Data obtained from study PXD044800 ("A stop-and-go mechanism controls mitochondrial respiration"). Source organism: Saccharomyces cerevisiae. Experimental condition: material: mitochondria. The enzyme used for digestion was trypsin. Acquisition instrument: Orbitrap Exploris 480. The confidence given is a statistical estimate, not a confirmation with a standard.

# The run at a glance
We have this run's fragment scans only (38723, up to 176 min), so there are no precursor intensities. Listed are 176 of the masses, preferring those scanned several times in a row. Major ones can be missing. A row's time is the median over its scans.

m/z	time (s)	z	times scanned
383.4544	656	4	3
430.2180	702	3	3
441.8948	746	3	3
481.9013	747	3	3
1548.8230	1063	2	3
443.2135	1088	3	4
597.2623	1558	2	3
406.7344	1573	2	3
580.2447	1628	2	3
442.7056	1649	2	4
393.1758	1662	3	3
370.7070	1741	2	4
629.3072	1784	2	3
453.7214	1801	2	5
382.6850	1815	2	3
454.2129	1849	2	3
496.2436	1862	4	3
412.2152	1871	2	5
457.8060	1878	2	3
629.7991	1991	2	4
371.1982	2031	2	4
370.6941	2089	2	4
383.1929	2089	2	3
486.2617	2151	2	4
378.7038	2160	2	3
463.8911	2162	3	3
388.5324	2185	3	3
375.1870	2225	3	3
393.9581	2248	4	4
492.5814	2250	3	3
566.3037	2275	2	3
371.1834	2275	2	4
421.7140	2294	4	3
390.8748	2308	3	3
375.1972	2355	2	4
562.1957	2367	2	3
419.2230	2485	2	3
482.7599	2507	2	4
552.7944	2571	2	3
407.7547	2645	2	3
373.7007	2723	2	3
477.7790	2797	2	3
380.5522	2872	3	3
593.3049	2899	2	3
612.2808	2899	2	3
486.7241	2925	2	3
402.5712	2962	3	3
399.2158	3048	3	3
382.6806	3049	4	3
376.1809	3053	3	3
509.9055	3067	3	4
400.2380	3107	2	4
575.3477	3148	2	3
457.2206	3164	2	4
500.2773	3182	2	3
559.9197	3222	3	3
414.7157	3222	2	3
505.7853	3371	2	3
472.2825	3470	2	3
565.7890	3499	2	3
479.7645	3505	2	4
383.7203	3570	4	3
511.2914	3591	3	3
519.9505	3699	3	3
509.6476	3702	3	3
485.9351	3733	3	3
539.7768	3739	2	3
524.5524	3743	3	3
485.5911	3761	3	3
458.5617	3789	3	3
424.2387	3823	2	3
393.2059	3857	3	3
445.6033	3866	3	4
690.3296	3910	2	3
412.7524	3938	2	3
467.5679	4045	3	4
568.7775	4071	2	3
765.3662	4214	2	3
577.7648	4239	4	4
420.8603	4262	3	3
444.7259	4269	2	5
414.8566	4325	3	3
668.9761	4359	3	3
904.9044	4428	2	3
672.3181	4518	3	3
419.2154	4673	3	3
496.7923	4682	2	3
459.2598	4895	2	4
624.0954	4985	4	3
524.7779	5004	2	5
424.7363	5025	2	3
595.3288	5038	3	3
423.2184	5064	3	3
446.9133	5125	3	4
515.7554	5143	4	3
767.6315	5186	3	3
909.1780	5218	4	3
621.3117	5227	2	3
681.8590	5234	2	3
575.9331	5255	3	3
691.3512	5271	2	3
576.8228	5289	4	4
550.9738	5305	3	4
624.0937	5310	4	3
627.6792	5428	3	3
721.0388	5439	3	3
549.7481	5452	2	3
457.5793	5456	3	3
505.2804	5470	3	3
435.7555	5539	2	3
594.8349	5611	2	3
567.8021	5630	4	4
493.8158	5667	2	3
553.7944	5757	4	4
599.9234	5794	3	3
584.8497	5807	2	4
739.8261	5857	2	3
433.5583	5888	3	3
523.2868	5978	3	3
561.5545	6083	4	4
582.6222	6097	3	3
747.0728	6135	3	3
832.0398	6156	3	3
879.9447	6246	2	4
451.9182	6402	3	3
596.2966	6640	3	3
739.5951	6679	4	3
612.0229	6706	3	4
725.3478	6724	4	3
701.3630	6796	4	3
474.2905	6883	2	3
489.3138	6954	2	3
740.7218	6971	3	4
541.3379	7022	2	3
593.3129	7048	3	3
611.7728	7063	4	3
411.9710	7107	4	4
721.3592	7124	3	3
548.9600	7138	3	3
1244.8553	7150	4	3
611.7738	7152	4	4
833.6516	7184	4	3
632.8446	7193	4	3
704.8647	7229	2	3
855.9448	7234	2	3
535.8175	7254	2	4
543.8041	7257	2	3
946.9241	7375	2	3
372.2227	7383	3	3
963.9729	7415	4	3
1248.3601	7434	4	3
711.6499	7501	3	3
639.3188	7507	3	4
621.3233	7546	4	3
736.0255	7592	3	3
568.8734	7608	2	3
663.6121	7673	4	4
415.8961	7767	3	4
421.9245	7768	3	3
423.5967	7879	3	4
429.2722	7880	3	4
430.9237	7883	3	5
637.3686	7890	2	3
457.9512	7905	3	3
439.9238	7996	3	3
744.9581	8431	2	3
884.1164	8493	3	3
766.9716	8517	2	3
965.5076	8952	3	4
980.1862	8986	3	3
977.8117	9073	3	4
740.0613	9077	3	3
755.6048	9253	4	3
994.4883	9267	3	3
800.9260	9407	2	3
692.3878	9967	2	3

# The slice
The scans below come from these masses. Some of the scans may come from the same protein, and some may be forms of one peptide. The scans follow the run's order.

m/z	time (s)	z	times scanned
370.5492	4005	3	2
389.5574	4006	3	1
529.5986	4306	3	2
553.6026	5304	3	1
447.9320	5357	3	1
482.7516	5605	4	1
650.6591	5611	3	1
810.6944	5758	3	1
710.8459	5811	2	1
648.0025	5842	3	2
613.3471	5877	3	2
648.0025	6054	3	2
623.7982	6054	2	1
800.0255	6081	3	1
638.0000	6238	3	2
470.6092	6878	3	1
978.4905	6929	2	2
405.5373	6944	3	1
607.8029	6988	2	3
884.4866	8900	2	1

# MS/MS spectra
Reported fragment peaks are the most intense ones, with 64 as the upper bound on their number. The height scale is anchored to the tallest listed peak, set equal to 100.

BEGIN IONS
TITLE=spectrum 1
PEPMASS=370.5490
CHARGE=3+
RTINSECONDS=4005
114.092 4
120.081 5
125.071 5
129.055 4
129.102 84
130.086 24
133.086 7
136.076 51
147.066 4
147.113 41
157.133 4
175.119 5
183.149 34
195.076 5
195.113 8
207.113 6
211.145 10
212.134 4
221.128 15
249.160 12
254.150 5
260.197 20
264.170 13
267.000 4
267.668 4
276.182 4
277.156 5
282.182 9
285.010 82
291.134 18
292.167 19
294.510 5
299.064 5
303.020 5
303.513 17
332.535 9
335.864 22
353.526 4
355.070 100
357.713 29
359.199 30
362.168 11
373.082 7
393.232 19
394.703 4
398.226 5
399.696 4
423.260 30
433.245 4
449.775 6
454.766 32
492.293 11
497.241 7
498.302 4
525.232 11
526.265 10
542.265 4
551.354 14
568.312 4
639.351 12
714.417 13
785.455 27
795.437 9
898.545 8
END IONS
Best hit: NPIAYKYIK [confident, 99%]
Protein: Cytochrome c oxidase subunit 2 (COX2, P00410)
Fragment assignments: 129.102 is y1-18, 130.086 is y1-17, 136.076 is immonium Y, 147.113 is y1, 195.076 is b2-17, 212.134 is y3^2, 260.197 is y2, 267.668 is y4-17^2, 276.182 is y4^2, 282.182 is int PIA, 332.535 is y8^3, 357.713 is y5^2, 393.232 is y6^2, 423.260 is y3, 449.775 is y7^2, 498.302 is y8^2, 526.265 is int AYKY, 542.265 is b5-17, 551.354 is y4, 568.312 is int YKYI, 714.417 is y5, 785.455 is y6, 898.545 is y7

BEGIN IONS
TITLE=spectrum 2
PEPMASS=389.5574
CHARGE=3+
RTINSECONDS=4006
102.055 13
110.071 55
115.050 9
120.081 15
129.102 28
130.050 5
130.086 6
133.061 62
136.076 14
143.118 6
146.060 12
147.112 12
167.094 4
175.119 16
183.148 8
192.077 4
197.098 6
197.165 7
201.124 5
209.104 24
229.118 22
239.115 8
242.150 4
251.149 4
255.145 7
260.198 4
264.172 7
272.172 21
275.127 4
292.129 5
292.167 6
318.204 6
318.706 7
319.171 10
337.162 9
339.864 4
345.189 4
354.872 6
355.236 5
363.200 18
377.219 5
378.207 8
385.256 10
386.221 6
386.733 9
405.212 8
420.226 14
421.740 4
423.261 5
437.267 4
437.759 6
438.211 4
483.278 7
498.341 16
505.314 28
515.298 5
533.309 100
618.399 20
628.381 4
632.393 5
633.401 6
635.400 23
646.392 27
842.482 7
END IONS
Best hit: NPIAYK[Carbamidomethyl]YIK [possible, 40%]
Protein: Cytochrome c oxidase subunit 2 (COX2, P00410), if the peptide is right
Fragment assignments: 129.102 is y1-18, 130.086 is y1-17, 136.076 is immonium Y, 147.112 is y1, 260.198 is y2, 378.207 is b4-18, 386.221 is y5^2, 421.740 is y6^2, 423.261 is y3, 842.482 is y6

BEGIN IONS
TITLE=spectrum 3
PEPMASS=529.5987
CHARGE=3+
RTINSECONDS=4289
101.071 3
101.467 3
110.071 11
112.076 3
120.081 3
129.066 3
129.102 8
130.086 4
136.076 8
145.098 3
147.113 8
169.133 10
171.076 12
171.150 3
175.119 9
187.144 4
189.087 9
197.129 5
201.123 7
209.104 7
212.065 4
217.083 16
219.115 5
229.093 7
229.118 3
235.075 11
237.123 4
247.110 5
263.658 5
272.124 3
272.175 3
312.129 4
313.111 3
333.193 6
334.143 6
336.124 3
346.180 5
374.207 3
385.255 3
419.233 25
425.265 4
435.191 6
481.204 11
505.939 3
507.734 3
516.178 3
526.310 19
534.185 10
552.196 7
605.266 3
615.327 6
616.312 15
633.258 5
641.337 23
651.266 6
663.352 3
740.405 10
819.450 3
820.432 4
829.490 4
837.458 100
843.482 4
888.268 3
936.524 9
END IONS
Best hit: TDTSM[Oxidation]VVPVDTHIR [confident, 99%]
Protein: Cytochrome c oxidase subunit 2 (COX2, P00410)
Fragment assignments: 110.071 is immonium H, 169.133 is int VP-28, 175.119 is y1, 189.087 is a2, 197.129 is int VP, 217.083 is b2, 219.115 is int M[Oxidation]V-28, 235.075 is int SM[Oxidation], 247.110 is int M[Oxidation]V, 263.658 is y4^2, 334.143 is int SM[Oxidation]V, 336.124 is int TSM[Oxidation], 346.180 is int M[Oxidation]VV, 419.233 is y7^2, 425.265 is y3, 435.191 is int TSM[Oxidation]V, 526.310 is y4, 534.185 is b5-18, 552.196 is b5, 633.258 is b6-18, 641.337 is y5, 651.266 is b6, 740.405 is y6, 819.450 is y7-18, 820.432 is y7-17, 837.458 is y7, 936.524 is y8

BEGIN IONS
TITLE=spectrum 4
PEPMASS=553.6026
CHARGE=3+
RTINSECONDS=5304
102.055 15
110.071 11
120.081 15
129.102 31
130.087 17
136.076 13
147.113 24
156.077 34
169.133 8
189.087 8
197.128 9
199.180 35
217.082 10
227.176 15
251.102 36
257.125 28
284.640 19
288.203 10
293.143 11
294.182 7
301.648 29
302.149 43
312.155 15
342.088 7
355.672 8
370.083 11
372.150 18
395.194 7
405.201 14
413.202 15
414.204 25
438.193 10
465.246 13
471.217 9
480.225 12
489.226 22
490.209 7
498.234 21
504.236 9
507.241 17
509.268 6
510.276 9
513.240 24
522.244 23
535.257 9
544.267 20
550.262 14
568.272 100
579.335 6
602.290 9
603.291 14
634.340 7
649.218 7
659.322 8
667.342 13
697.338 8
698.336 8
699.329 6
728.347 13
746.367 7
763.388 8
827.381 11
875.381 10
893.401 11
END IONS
Best hit: LLDTDTSM[Oxidation]VVPVDTH [confident, 99%]
Protein: Cytochrome c oxidase subunit 2 (COX2, P00410)
Fragment assignments: 110.071 is immonium H, 156.077 is y1, 199.180 is a2, 227.176 is b2, 257.125 is y2, 284.640 is y5^2, 312.155 is int PVD, 372.150 is y3, 413.202 is int PVDT, 471.217 is y4, 550.262 is y5-18, 568.272 is y5, 659.322 is b6, 667.342 is y6, 728.347 is b7-18, 875.381 is b8-18, 893.401 is b8

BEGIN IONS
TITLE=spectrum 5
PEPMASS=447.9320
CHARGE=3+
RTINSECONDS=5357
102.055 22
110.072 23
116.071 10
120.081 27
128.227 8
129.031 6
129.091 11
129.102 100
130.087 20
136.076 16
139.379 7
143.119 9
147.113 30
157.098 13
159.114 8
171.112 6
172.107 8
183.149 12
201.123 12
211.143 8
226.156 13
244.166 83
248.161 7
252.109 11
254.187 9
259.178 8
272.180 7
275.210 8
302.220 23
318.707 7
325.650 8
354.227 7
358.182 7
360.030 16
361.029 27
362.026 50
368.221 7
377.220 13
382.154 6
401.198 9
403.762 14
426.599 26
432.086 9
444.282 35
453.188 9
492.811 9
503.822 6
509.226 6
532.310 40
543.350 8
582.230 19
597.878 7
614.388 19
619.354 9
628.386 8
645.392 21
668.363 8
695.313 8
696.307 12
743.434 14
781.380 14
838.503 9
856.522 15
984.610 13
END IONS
Best hit: M[Oxidation]PIKIEAVSLPK [confident, 99%]
Protein: Cytochrome c oxidase subunit 2 (COX2, P00410)
Fragment assignments: 102.055 is immonium E, 129.102 is y1-18, 130.087 is y1-17, 147.113 is y1, 226.156 is y2-18, 244.166 is y2, 272.180 is y5^2, 358.182 is b3, 426.599 is prec-64^3, 444.282 is y4, 492.811 is y9^2, 543.350 is y5, 597.878 is y11^2, 614.388 is y6, 743.434 is y7, 838.503 is y8-18, 856.522 is y8, 984.610 is y9

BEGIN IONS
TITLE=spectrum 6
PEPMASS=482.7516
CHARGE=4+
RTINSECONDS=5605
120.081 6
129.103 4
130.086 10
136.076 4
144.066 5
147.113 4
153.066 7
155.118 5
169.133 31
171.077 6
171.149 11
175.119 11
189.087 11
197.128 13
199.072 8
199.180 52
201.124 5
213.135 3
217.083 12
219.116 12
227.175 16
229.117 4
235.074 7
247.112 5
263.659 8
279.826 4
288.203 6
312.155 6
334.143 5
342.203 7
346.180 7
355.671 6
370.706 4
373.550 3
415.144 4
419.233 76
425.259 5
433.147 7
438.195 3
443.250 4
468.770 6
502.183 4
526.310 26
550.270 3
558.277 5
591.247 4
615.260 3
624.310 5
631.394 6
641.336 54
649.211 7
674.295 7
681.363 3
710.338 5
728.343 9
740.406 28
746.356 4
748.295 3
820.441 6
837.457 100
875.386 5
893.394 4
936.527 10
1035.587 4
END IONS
Compared with scan 4, this peptide measures about 269.19 Da heavier. Shared peaks include scan 4's b2 and b8. Shifted by that mass: scan 4's y1 to 425.259 (y3 here), y2 to 526.310 (y4 here), y3 to 641.336 (y5 here), y4 to 740.406 (y6 here), y5 to 837.457 (y7 here).
Best hit: LLDTDTSM[Oxidation]VVPVDTHIR [confident, 99%]
Protein: Cytochrome c oxidase subunit 2 (COX2, P00410)
Fragment assignments: 169.133 is int VP-28, 171.077 is int TS-18, 175.119 is y1, 189.087 is int TS, 197.128 is int VP, 199.072 is int DT-18, 199.180 is a2, 201.124 is int LD-28, 213.135 is y3^2, 217.083 is int DT, 219.116 is int M[Oxidation]V-28, 227.175 is b2, 229.117 is int LD, 235.074 is int SM[Oxidation], 247.112 is int M[Oxidation]V, 263.659 is y4^2, 279.826 is y7^3, 288.203 is y2, 312.155 is int PVD, 334.143 is int SM[Oxidation]V, 342.203 is b3, 346.180 is int M[Oxidation]VV, 370.706 is y6^2, 419.233 is y7^2, 425.259 is y3, 443.250 is b4, 468.770 is y8^2, 526.310 is y4, 558.277 is b5, 624.310 is y5-17, 641.336 is y5, 728.343 is b7-18, 740.406 is y6, 746.356 is b7, 837.457 is y7, 875.386 is b8-18, 893.394 is b8, 936.527 is y8, 1035.587 is y9

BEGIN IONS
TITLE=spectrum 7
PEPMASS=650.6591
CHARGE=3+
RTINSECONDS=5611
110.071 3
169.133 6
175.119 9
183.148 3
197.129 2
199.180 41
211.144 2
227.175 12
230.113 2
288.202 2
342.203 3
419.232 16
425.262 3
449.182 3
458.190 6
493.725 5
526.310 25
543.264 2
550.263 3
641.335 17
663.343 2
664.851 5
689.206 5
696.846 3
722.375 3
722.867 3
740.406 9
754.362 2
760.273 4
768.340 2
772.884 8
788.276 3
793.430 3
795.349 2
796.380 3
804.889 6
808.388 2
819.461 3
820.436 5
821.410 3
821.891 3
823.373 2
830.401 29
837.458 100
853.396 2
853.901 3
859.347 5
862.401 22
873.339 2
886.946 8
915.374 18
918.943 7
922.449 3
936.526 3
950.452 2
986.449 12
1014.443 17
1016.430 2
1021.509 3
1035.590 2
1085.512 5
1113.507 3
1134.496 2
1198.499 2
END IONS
Compared with scan 6, the neutral mass is about 21.98 Da heavier. The peaks in common include that scan's y3, y4, y5, y6, y7, y7^2, y8 and y9. Moved by the same mass: that scan's b7 to 768.340, b8 to 915.374.
Best hit: LLDTDTSM[Oxidation]VVPVDTHIR plus a sodium ion in place of a proton (+21.982 Da), site not determined [probable, 90%]
Protein: Cytochrome c oxidase subunit 2 (COX2, P00410)
Fragment assignments: 110.071 is immonium H, 169.133 is int VP-28, 175.119 is y1, 197.129 is int VP, 199.180 is a2, 227.175 is b2, 288.202 is y2, 342.203 is b3, 419.232 is y7^2, 425.262 is y3, 526.310 is y4, 550.263 is int PVDTH, 641.335 is y5, 663.343 is int PVDTHI, 740.406 is y6, 754.362 is y13^2, 768.340 is b7, 772.884 is y14-64^2, 796.380 is y14-17^2, 804.889 is y14^2, 820.436 is y7-17, 830.401 is y15-64^2, 837.458 is y7, 853.396 is y15-18^2, 853.901 is y15-18^2 M+1, 862.401 is y15^2, 886.946 is y16-64^2, 915.374 is b8, 918.943 is y16^2, 936.526 is y8, 986.449 is a9, 1014.443 is b9, 1035.590 is y9, 1085.512 is a10, 1113.507 is b10

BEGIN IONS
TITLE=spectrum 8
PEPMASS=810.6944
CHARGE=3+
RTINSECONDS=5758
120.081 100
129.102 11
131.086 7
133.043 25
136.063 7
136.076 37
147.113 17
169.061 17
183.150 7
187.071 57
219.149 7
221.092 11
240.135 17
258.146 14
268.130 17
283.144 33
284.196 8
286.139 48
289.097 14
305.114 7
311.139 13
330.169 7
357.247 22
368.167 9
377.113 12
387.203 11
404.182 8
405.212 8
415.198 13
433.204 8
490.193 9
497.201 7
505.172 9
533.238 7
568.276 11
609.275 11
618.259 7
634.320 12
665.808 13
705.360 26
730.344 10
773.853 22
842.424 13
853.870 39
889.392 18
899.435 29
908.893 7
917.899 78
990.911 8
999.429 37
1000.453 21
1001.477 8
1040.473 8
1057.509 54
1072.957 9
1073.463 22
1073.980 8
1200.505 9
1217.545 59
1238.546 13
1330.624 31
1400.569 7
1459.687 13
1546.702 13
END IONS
Best hit: EGVFYGAC[Carbamidomethyl]SELC[Carbamidomethyl]GTGHANM[Dioxidation]PIK [probable, 90%]
Protein: Cytochrome c oxidase subunit 2 (COX2, P00410)
Fragment assignments: 120.081 is immonium F, 129.102 is y1-18, 133.043 is immonium C(cam), 136.076 is immonium Y, 147.113 is y1, 169.061 is b2-18, 187.071 is b2, 221.092 is int YG, 258.146 is a3, 268.130 is b3-18, 283.144 is int FY-28, 286.139 is b3, 289.097 is int GAC[Carbamidomethyl], 311.139 is int FY, 357.247 is y3, 377.113 is int C[Carbamidomethyl]SE, 405.212 is a4, 415.198 is b4-18, 433.204 is b4, 490.193 is int C[Carbamidomethyl]SEL, 609.275 is y11^2, 634.320 is y5, 665.808 is y12^2, 705.360 is y6, 730.344 is y13^2, 773.853 is y14^2, 842.424 is y7, 853.870 is y15^2, 889.392 is y16^2, 899.435 is y8, 908.893 is y17-18^2, 917.899 is y17^2, 990.911 is y18-17^2, 999.429 is y18^2, 1040.473 is y10-17, 1057.509 is y10, 1072.957 is y19^2, 1073.463 is y19^2 M+1, 1200.505 is y11-17, 1217.545 is y11, 1330.624 is y12, 1459.687 is y13, 1546.702 is y14

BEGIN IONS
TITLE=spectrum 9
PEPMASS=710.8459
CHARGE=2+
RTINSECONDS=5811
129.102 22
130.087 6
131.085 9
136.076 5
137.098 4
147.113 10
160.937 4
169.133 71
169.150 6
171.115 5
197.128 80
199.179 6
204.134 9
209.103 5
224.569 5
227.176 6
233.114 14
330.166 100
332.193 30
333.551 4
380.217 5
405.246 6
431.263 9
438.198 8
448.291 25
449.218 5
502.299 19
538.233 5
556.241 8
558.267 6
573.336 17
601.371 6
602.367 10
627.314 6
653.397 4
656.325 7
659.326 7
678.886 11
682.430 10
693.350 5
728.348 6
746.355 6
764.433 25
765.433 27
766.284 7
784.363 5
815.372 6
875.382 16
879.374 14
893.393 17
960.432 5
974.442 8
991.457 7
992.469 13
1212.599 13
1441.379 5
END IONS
Relative to scan 4, this peptide measures about 238.11 Da lighter. Recurring here: that scan's b2, b6 and b8. Shifted by that mass: that scan's y4 to 233.114 (y2 here), y5 to 330.166 (y3 here).
Best hit: LLDTDTSM[Oxidation]VVPVD [confident, 99%]
Protein: Cytochrome c oxidase subunit 2 (COX2, P00410)
Fragment assignments: 199.179 is a2, 227.176 is b2, 233.114 is y2, 330.166 is y3, 659.326 is b6, 728.348 is b7-18, 746.355 is b7, 875.382 is b8-18, 893.393 is b8, 960.432 is y9-18, 974.442 is b9-18, 992.469 is b9

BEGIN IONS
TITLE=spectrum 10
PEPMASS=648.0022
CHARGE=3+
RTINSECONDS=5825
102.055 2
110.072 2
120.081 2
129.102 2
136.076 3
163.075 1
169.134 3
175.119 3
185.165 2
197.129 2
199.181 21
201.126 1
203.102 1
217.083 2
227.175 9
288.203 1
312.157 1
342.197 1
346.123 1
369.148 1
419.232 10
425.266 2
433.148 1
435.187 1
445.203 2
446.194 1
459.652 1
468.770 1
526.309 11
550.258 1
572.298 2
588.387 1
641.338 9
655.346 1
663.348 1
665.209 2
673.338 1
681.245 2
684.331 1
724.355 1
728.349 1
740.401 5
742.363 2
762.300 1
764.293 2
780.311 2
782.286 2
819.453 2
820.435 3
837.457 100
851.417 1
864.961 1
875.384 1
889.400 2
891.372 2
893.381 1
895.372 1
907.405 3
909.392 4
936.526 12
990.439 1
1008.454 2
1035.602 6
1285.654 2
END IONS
Best hit: unknown

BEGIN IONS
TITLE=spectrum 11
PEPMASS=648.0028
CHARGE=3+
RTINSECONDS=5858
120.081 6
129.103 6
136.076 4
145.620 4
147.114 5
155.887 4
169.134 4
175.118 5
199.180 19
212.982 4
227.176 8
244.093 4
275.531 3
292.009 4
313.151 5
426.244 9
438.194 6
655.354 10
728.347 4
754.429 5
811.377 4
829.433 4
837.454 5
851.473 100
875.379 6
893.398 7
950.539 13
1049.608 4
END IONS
Best hit: unknown

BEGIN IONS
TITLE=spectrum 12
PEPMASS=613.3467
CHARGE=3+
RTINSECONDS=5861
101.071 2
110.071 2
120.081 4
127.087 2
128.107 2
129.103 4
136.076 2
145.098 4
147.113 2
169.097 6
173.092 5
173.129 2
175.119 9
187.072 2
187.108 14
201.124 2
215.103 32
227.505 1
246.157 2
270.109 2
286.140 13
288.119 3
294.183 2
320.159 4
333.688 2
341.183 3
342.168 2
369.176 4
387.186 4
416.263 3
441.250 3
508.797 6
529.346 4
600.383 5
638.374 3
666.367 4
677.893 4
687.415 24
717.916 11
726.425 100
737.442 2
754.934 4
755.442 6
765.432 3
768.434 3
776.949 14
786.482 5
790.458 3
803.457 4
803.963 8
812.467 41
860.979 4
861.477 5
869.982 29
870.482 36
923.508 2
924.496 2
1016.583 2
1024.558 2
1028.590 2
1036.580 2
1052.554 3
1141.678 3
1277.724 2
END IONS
Best hit: VDATPGRLNQVSALIQR [confident, 99%]
Protein: Cytochrome c oxidase subunit 2 (COX2, P00410)
Fragment assignments: 101.071 is immonium Q, 145.098 is int AT-28, 173.092 is int AT, 175.119 is y1, 187.072 is int DA, 187.108 is a2, 215.103 is b2, 270.109 is int DAT-18, 286.140 is b3, 288.119 is int DAT, 369.176 is b4-18, 387.186 is b4, 416.263 is y3, 529.346 is y4, 600.383 is y5, 666.367 is int PGRLNQ, 677.893 is y12^2, 687.415 is y6, 717.916 is y13-17^2, 726.425 is y13^2, 768.434 is b15^2, 776.949 is y14^2, 786.482 is y7, 803.457 is y15-18^2, 803.963 is y15-17^2, 812.467 is y15^2, 860.979 is y16-18^2, 861.477 is y16-17^2, 869.982 is y16^2, 870.482 is y16^2 M+1, 924.496 is b9, 1024.558 is a10, 1028.590 is y9, 1052.554 is b10, 1141.678 is y10

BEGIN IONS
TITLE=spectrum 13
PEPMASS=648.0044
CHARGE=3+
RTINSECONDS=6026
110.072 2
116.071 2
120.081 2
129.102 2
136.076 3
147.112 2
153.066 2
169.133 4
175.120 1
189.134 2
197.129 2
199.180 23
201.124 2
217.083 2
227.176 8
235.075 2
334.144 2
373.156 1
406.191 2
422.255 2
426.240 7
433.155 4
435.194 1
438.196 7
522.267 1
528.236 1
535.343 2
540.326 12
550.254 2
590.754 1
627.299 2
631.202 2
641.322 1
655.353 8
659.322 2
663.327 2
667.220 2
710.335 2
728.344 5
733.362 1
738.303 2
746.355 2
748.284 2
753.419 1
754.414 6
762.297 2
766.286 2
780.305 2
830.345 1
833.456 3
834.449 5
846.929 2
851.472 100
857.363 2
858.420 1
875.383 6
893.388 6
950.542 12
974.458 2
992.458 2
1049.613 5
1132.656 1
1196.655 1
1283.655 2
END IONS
Relative to scan 6, the neutral mass is about 14.01 Da heavier. Shared peaks include scan 6's b2, b7 and b8. Shifted by that mass: that scan's y1 to 189.134, y4 to 540.326, y5 to 655.353, y6 to 754.414, y7 to 851.472.
Best hit: LLDTDTSM[Oxidation]VVPVDTHIR[Methyl] [likely, 80%] / LLDTDTSM[Oxidation]VVPVD[Methyl]THIR [unlikely, 5%]
Same sequence; the site is what is uncertain.
Protein: Cytochrome c oxidase subunit 2 (COX2, P00410)
Fragment assignments (top candidate): 110.072 is immonium H, 169.133 is int VP-28, 189.134 is y1, 197.129 is int VP, 199.180 is a2, 217.083 is int DT, 227.176 is b2, 235.075 is int SM[Oxidation], 334.144 is int SM[Oxidation]V, 422.255 is y3-17, 426.240 is y7^2, 433.155 is int DTDT, 435.194 is int TSM[Oxidation]V, 540.326 is y4, 641.322 is b6-18, 655.353 is y5, 659.322 is b6, 728.344 is b7-18, 746.355 is b7, 754.414 is y6, 833.456 is y7-18, 834.449 is y7-17, 851.472 is y7, 858.420 is y15^2, 875.383 is b8-18, 893.388 is b8, 950.542 is y8, 974.458 is b9-18, 992.458 is b9, 1049.613 is y9, 1196.655 is y10, 1283.655 is y11

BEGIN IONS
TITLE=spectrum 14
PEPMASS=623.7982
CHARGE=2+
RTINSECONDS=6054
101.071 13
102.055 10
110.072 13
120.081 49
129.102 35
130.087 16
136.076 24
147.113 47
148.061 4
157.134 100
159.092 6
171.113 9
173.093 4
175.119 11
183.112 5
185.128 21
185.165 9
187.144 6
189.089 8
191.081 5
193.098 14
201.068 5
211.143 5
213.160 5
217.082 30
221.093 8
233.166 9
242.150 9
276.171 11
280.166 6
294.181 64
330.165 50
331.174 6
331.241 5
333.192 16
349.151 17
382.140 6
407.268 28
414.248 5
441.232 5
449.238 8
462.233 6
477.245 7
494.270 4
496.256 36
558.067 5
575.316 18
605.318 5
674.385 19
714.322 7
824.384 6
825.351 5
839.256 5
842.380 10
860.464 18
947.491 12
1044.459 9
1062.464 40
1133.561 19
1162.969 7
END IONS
Best hit: AIGYQW[Dioxidation]YWK [probable, 90%]
Protein: Cytochrome c oxidase subunit 2 (COX2, P00410)
Fragment assignments: 101.071 is immonium Q, 129.102 is y1-18, 130.087 is y1-17, 136.076 is immonium Y, 147.113 is y1, 157.134 is a2, 159.092 is immonium W, 185.128 is b2, 242.150 is b3, 333.192 is y2, 349.151 is y4-17^2, 462.233 is int IGYQ, 496.256 is y3, 714.322 is y4, 825.351 is y5-17, 842.380 is y5, 1062.464 is y7

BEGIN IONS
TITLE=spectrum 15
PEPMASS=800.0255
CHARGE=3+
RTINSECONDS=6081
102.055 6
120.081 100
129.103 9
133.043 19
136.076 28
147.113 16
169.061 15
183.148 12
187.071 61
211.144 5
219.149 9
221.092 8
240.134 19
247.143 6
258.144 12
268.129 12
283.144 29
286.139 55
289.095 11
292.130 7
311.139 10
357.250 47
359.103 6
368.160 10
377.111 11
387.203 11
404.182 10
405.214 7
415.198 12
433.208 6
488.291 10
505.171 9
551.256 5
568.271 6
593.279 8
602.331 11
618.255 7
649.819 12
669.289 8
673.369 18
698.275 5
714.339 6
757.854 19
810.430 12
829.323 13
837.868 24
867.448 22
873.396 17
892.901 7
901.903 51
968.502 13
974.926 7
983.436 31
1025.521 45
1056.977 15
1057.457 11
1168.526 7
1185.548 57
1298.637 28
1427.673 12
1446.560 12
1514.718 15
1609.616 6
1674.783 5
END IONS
Against scan 8, this peptide measures about 32.01 Da lighter. Shared peaks include scan 8's b2, b3, b4, y1 and y3. Shifted by that mass: that scan's y6 to 673.369, y7 to 810.430, y8 to 867.448, y10 to 1025.521, y11 to 1185.548.
Best hit: EGVFYGAC[Carbamidomethyl]SELC[Carbamidomethyl]GTGHANMPIK [confident, 99%]
Protein: Cytochrome c oxidase subunit 2 (COX2, P00410)
Fragment assignments: 102.055 is a1, 120.081 is immonium F, 129.103 is y1-18, 133.043 is immonium C(cam), 136.076 is immonium Y, 147.113 is y1, 169.061 is b2-18, 183.148 is int PI-28, 187.071 is b2, 211.144 is int PI, 219.149 is int VF-28, 221.092 is int YG, 247.143 is int VF, 258.144 is a3, 268.129 is b3-18, 283.144 is int FY-28, 286.139 is b3, 289.095 is int GAC[Carbamidomethyl], 292.130 is int YGA, 311.139 is int FY, 357.250 is y3, 359.103 is int C[Carbamidomethyl]SE-18, 368.160 is int FYG, 377.111 is int C[Carbamidomethyl]SE, 405.214 is a4, 415.198 is b4-18, 433.208 is b4, 488.291 is y4, 593.279 is y11^2, 602.331 is y5, 649.819 is y12^2, 673.369 is y6, 714.339 is y13^2, 757.854 is y14^2, 810.430 is y7, 837.868 is y15^2, 867.448 is y8, 873.396 is y16^2, 892.901 is y17-18^2, 901.903 is y17^2, 968.502 is y9, 974.926 is y18-17^2, 983.436 is y18^2, 1025.521 is y10, 1056.977 is y19^2, 1168.526 is y11-17, 1185.548 is y11, 1298.637 is y12, 1427.673 is y13, 1514.718 is y14

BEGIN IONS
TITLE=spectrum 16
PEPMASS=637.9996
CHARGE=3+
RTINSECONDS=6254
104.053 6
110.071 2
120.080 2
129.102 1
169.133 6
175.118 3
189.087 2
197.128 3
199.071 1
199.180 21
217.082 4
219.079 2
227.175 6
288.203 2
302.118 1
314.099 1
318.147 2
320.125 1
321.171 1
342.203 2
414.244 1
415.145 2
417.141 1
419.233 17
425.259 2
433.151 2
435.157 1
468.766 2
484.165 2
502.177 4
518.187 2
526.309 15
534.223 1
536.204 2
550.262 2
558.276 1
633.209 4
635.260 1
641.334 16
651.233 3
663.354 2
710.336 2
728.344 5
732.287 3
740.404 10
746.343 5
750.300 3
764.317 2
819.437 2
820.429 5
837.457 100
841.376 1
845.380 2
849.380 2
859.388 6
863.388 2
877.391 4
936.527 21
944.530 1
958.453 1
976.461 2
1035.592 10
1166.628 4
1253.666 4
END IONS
Compared with scan 6, the neutral mass is about 16.00 Da lighter. Shared peaks include scan 6's y4, y5, y6, y7, y7^2, y8, y8^2 and y9. Shifted by that mass: scan 6's b8 to 877.391.
Best hit: LLDTDTSMVVPVDTHIR [confident, 99%]
Protein: Cytochrome c oxidase subunit 2 (COX2, P00410)
Fragment assignments: 104.053 is immonium M, 110.071 is immonium H, 169.133 is int VP-28, 175.118 is y1, 189.087 is int TS, 197.128 is int VP, 199.071 is int DT-18, 199.180 is a2, 217.082 is int DT, 219.079 is int SM, 227.175 is b2, 288.203 is y2, 302.118 is int TSM-18, 318.147 is int SMV, 320.125 is int TSM, 321.171 is y5^2, 342.203 is b3, 419.233 is y7^2, 425.259 is y3, 468.766 is y8^2, 526.309 is y4, 550.262 is int PVDTH, 558.276 is b5, 641.334 is y5, 728.344 is b7-18, 740.404 is y6, 819.437 is y7-18, 820.429 is y7-17, 837.457 is y7, 859.388 is b8-18, 877.391 is b8, 936.527 is y8, 958.453 is b9-18, 976.461 is b9, 1035.592 is y9, 1166.628 is y10, 1253.666 is y11

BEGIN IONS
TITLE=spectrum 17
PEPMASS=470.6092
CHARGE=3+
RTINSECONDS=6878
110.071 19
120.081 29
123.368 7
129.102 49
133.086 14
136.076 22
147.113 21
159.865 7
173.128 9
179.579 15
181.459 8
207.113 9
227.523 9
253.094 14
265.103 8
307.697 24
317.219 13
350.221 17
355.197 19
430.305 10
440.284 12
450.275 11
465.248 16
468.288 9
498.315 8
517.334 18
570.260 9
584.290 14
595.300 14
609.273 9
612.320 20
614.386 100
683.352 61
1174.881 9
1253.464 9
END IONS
Best hit: VIHDFAIPSLGIK [confident, 99%]
Protein: Cytochrome c oxidase subunit 2 (COX2, P00410)
Fragment assignments: 110.071 is immonium H, 120.081 is immonium F, 129.102 is y1-18, 147.113 is y1, 253.094 is int HD, 307.697 is y6^2, 317.219 is y3, 350.221 is b3, 355.197 is int PSLG, 430.305 is y4, 465.248 is b4, 517.334 is y5, 612.320 is b5, 614.386 is y6, 683.352 is b6

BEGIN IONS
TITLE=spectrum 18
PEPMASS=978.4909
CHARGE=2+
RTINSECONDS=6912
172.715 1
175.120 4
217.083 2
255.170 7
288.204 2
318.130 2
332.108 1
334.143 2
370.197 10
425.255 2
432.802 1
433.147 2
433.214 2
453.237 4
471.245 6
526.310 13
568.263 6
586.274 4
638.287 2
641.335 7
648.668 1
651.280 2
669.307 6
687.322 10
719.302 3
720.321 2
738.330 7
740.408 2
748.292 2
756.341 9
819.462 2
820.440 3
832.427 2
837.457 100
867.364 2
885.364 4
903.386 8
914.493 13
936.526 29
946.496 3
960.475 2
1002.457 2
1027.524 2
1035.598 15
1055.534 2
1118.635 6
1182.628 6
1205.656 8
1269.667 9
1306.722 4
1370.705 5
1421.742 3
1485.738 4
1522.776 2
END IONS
Relative to scan 6, the neutral mass is about 27.99 Da heavier. Recurring here: scan 6's y2, y3, y4, y5, y6, y7, y8 and y9. Moved by the same mass: scan 6's b2 to 255.170, b3 to 370.197, b4 to 471.245, b5 to 586.274.
Best hit: [Formyl]-LLDTDTSM[Oxidation]VVPVDTHIR [probable, 85%]
Protein: Cytochrome c oxidase subunit 2 (COX2, P00410)
Fragment assignments: 175.120 is y1, 217.083 is int DT, 255.170 is b2, 288.204 is y2, 318.130 is int TDT, 332.108 is int DTD, 334.143 is int SM[Oxidation]V, 370.197 is b3, 425.255 is y3, 433.214 is int SM[Oxidation]VV, 453.237 is b4-18, 471.245 is b4, 526.310 is y4, 568.263 is b5-18, 586.274 is b5, 641.335 is y5, 669.307 is b6-18, 687.322 is b6, 740.408 is y6, 756.341 is b7-18, 820.440 is y7-17, 837.457 is y7, 903.386 is b8-18, 936.526 is y8, 946.496 is prec-64^2, 1002.457 is b9-18, 1035.598 is y9, 1118.635 is y10-64, 1182.628 is y10, 1269.667 is y11, 1370.705 is y12, 1421.742 is y13-64, 1485.738 is y13

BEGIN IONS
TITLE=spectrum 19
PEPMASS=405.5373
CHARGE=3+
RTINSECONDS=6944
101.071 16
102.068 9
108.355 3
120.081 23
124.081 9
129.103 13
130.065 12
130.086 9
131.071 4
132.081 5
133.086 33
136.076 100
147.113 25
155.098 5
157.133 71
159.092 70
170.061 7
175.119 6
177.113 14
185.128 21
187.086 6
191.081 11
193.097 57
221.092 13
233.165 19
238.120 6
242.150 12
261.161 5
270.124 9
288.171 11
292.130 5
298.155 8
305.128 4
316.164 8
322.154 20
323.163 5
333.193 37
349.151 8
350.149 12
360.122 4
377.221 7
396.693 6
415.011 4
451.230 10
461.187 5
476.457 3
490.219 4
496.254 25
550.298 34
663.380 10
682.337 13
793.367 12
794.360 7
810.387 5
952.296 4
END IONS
Relative to scan 14, this peptide measures about 31.99 Da lighter. The peaks in common include that scan's b2, b3, y1, y2 and y3. Moved by the same mass: scan 14's y4 to 682.337, y5 to 810.387.
Best hit: AIGYQWYWK [confident, 99%]
Protein: Cytochrome c oxidase subunit 2 (COX2, P00410)
Fragment assignments: 101.071 is immonium Q, 129.103 is y1-18, 130.086 is y1-17, 136.076 is immonium Y, 147.113 is y1, 157.133 is a2, 159.092 is immonium W, 185.128 is b2, 193.097 is int GY-28, 221.092 is int GY, 242.150 is b3, 292.130 is int YQ, 316.164 is y2-17, 322.154 is int WY-28, 333.193 is y2, 349.151 is int GYQ, 350.149 is int WY, 496.254 is y3, 682.337 is y4, 793.367 is y5-17, 810.387 is y5

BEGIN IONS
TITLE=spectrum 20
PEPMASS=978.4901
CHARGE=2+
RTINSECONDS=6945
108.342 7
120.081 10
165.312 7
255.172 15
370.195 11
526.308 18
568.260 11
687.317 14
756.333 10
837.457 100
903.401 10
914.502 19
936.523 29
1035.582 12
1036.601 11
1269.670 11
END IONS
Best hit: [Formyl]-LLDTDTSM[Oxidation]VVPVDTHIR [unlikely, 35%]
Protein: Cytochrome c oxidase subunit 2 (COX2, P00410), if the peptide is right
Fragment assignments: 255.172 is b2, 370.195 is b3, 526.308 is y4, 568.260 is b5-18, 687.317 is b6, 756.333 is b7-18, 837.457 is y7, 936.523 is y8, 1035.582 is y9, 1269.670 is y11

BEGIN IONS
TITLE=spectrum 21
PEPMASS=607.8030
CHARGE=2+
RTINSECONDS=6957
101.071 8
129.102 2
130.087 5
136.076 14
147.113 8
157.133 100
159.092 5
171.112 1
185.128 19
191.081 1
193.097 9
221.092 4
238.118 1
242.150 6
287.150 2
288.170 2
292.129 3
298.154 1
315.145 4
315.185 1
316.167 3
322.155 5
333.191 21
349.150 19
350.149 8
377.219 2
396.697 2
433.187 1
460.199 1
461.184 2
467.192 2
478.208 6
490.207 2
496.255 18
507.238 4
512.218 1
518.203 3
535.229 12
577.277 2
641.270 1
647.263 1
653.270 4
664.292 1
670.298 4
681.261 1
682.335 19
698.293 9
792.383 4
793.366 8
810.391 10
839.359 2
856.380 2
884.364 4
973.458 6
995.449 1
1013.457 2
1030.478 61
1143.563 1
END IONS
The same neutral mass as scan 19, in a different charge state and at about the same time. Shared peaks include that scan's b2, b3, y1, y2, y3, y4 and y5.
Best hit: AIGYQWYWK [confident, 99%]
Protein: Cytochrome c oxidase subunit 2 (COX2, P00410)
Fragment assignments: 101.071 is immonium Q, 129.102 is y1-18, 130.087 is y1-17, 136.076 is immonium Y, 147.113 is y1, 157.133 is a2, 159.092 is immonium W, 171.112 is int IG, 185.128 is b2, 193.097 is int GY-28, 221.092 is int GY, 242.150 is b3, 287.150 is int QW-28, 292.129 is int YQ, 315.145 is int QW, 316.167 is y2-17, 322.155 is int WY-28, 333.191 is y2, 349.150 is int GYQ, 350.149 is int WY, 478.208 is int YQW, 496.255 is y3, 535.229 is int GYQW, 641.270 is int YQWY, 664.292 is int QWYW, 682.335 is y4, 793.366 is y5-17, 810.391 is y5, 973.458 is y6, 1013.457 is y7-17, 1030.478 is y7, 1143.563 is y8

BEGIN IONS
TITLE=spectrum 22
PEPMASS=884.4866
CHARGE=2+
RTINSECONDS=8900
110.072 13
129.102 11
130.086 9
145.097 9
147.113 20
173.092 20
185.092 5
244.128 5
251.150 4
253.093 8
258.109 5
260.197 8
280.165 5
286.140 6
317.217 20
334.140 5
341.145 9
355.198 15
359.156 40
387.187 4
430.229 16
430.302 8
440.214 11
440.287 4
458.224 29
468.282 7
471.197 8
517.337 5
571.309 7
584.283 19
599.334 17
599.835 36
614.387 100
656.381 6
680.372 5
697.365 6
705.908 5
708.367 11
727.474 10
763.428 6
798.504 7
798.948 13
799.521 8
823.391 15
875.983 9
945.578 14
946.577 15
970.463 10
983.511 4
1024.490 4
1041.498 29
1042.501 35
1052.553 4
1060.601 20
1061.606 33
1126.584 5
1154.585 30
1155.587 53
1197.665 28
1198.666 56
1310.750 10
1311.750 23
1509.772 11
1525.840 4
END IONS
Relative to scan 17, this peptide measures about 358.15 Da heavier. Shared peaks include scan 17's y1, y3, y4, y5 and y6. Moved by the same mass: scan 17's b3 to 708.367 (b7 here), b4 to 823.391 (b8 here), b5 to 970.463 (b9 here), b6 to 1041.498 (b10 here).
Best hit: TAADVIHDFAIPSLGIK [confident, 99%]
Protein: Cytochrome c oxidase subunit 2 (COX2, P00410)
Fragment assignments: 110.072 is immonium H, 129.102 is y1-18, 130.086 is y1-17, 145.097 is a2, 147.113 is y1, 173.092 is b2, 185.092 is int PS, 244.128 is b3, 251.150 is int IH, 253.093 is int HD, 258.109 is int AAD, 260.197 is y2, 286.140 is int ADV, 317.217 is y3, 334.140 is int DFA, 341.145 is b4-18, 355.198 is int PSLG, 359.156 is b4, 430.229 is a5, 430.302 is y4, 440.214 is b5-18, 458.224 is b5, 468.282 is int PSLGI, 471.197 is int HDFA, 517.337 is y5, 571.309 is b6, 599.334 is y11^2, 614.387 is y6, 680.372 is a7, 708.367 is b7, 727.474 is y7, 798.504 is y8, 823.391 is b8, 875.983 is prec-17^2, 945.578 is y9, 946.577 is y9 M+1, 970.463 is b9, 1041.498 is b10, 1042.501 is b10 M+1, 1060.601 is y10, 1126.584 is a11, 1154.585 is b11, 1197.665 is y11, 1310.750 is y12

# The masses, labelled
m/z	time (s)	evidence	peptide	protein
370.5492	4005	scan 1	NPIAYKYIK	COX2
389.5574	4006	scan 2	NPIAYK[Carbamidomethyl]YIK (only a guess)	COX2, if the peptide is right
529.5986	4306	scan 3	TDTSM[Oxidation]VVPVDTHIR	COX2
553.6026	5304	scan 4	LLDTDTSM[Oxidation]VVPVDTH	COX2
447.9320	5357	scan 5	M[Oxidation]PIKIEAVSLPK	COX2
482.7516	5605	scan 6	LLDTDTSM[Oxidation]VVPVDTHIR	COX2
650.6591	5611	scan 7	LLDTDTSM[Oxidation]VVPVDTHIR plus a sodium ion in place of a proton (+21.982 Da), site not determined	COX2
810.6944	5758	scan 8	EGVFYGAC[Carbamidomethyl]SELC[Carbamidomethyl]GTGHANM[Dioxidation]PIK	COX2
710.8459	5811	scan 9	LLDTDTSM[Oxidation]VVPVD	COX2
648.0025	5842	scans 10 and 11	unknown	-
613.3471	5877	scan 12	VDATPGRLNQVSALIQR	COX2
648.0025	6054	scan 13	LLDTDTSM[Oxidation]VVPVDTHIR[Methyl] (site uncertain)	COX2
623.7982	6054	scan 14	AIGYQW[Dioxidation]YWK	COX2
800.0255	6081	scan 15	EGVFYGAC[Carbamidomethyl]SELC[Carbamidomethyl]GTGHANMPIK	COX2
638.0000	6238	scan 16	LLDTDTSMVVPVDTHIR	COX2
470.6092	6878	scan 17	VIHDFAIPSLGIK	COX2
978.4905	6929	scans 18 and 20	[Formyl]-LLDTDTSM[Oxidation]VVPVDTHIR	COX2
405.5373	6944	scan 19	AIGYQWYWK	COX2
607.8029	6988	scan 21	AIGYQWYWK	COX2
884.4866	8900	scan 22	TAADVIHDFAIPSLGIK	COX2

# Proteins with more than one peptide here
- Scans 1, 3, 4, 5, 6, 7, 8, 9, 12, 13, 14, 15, 16, 17, 18, 19, 21 and 22: 11 peptides of Cytochrome c oxidase subunit 2 (COX2, P00410). These scans cover residues 68-76, 119-127, 160-176 and 180-243 of its 251 residues. Scans 2 and 20 may belong here too.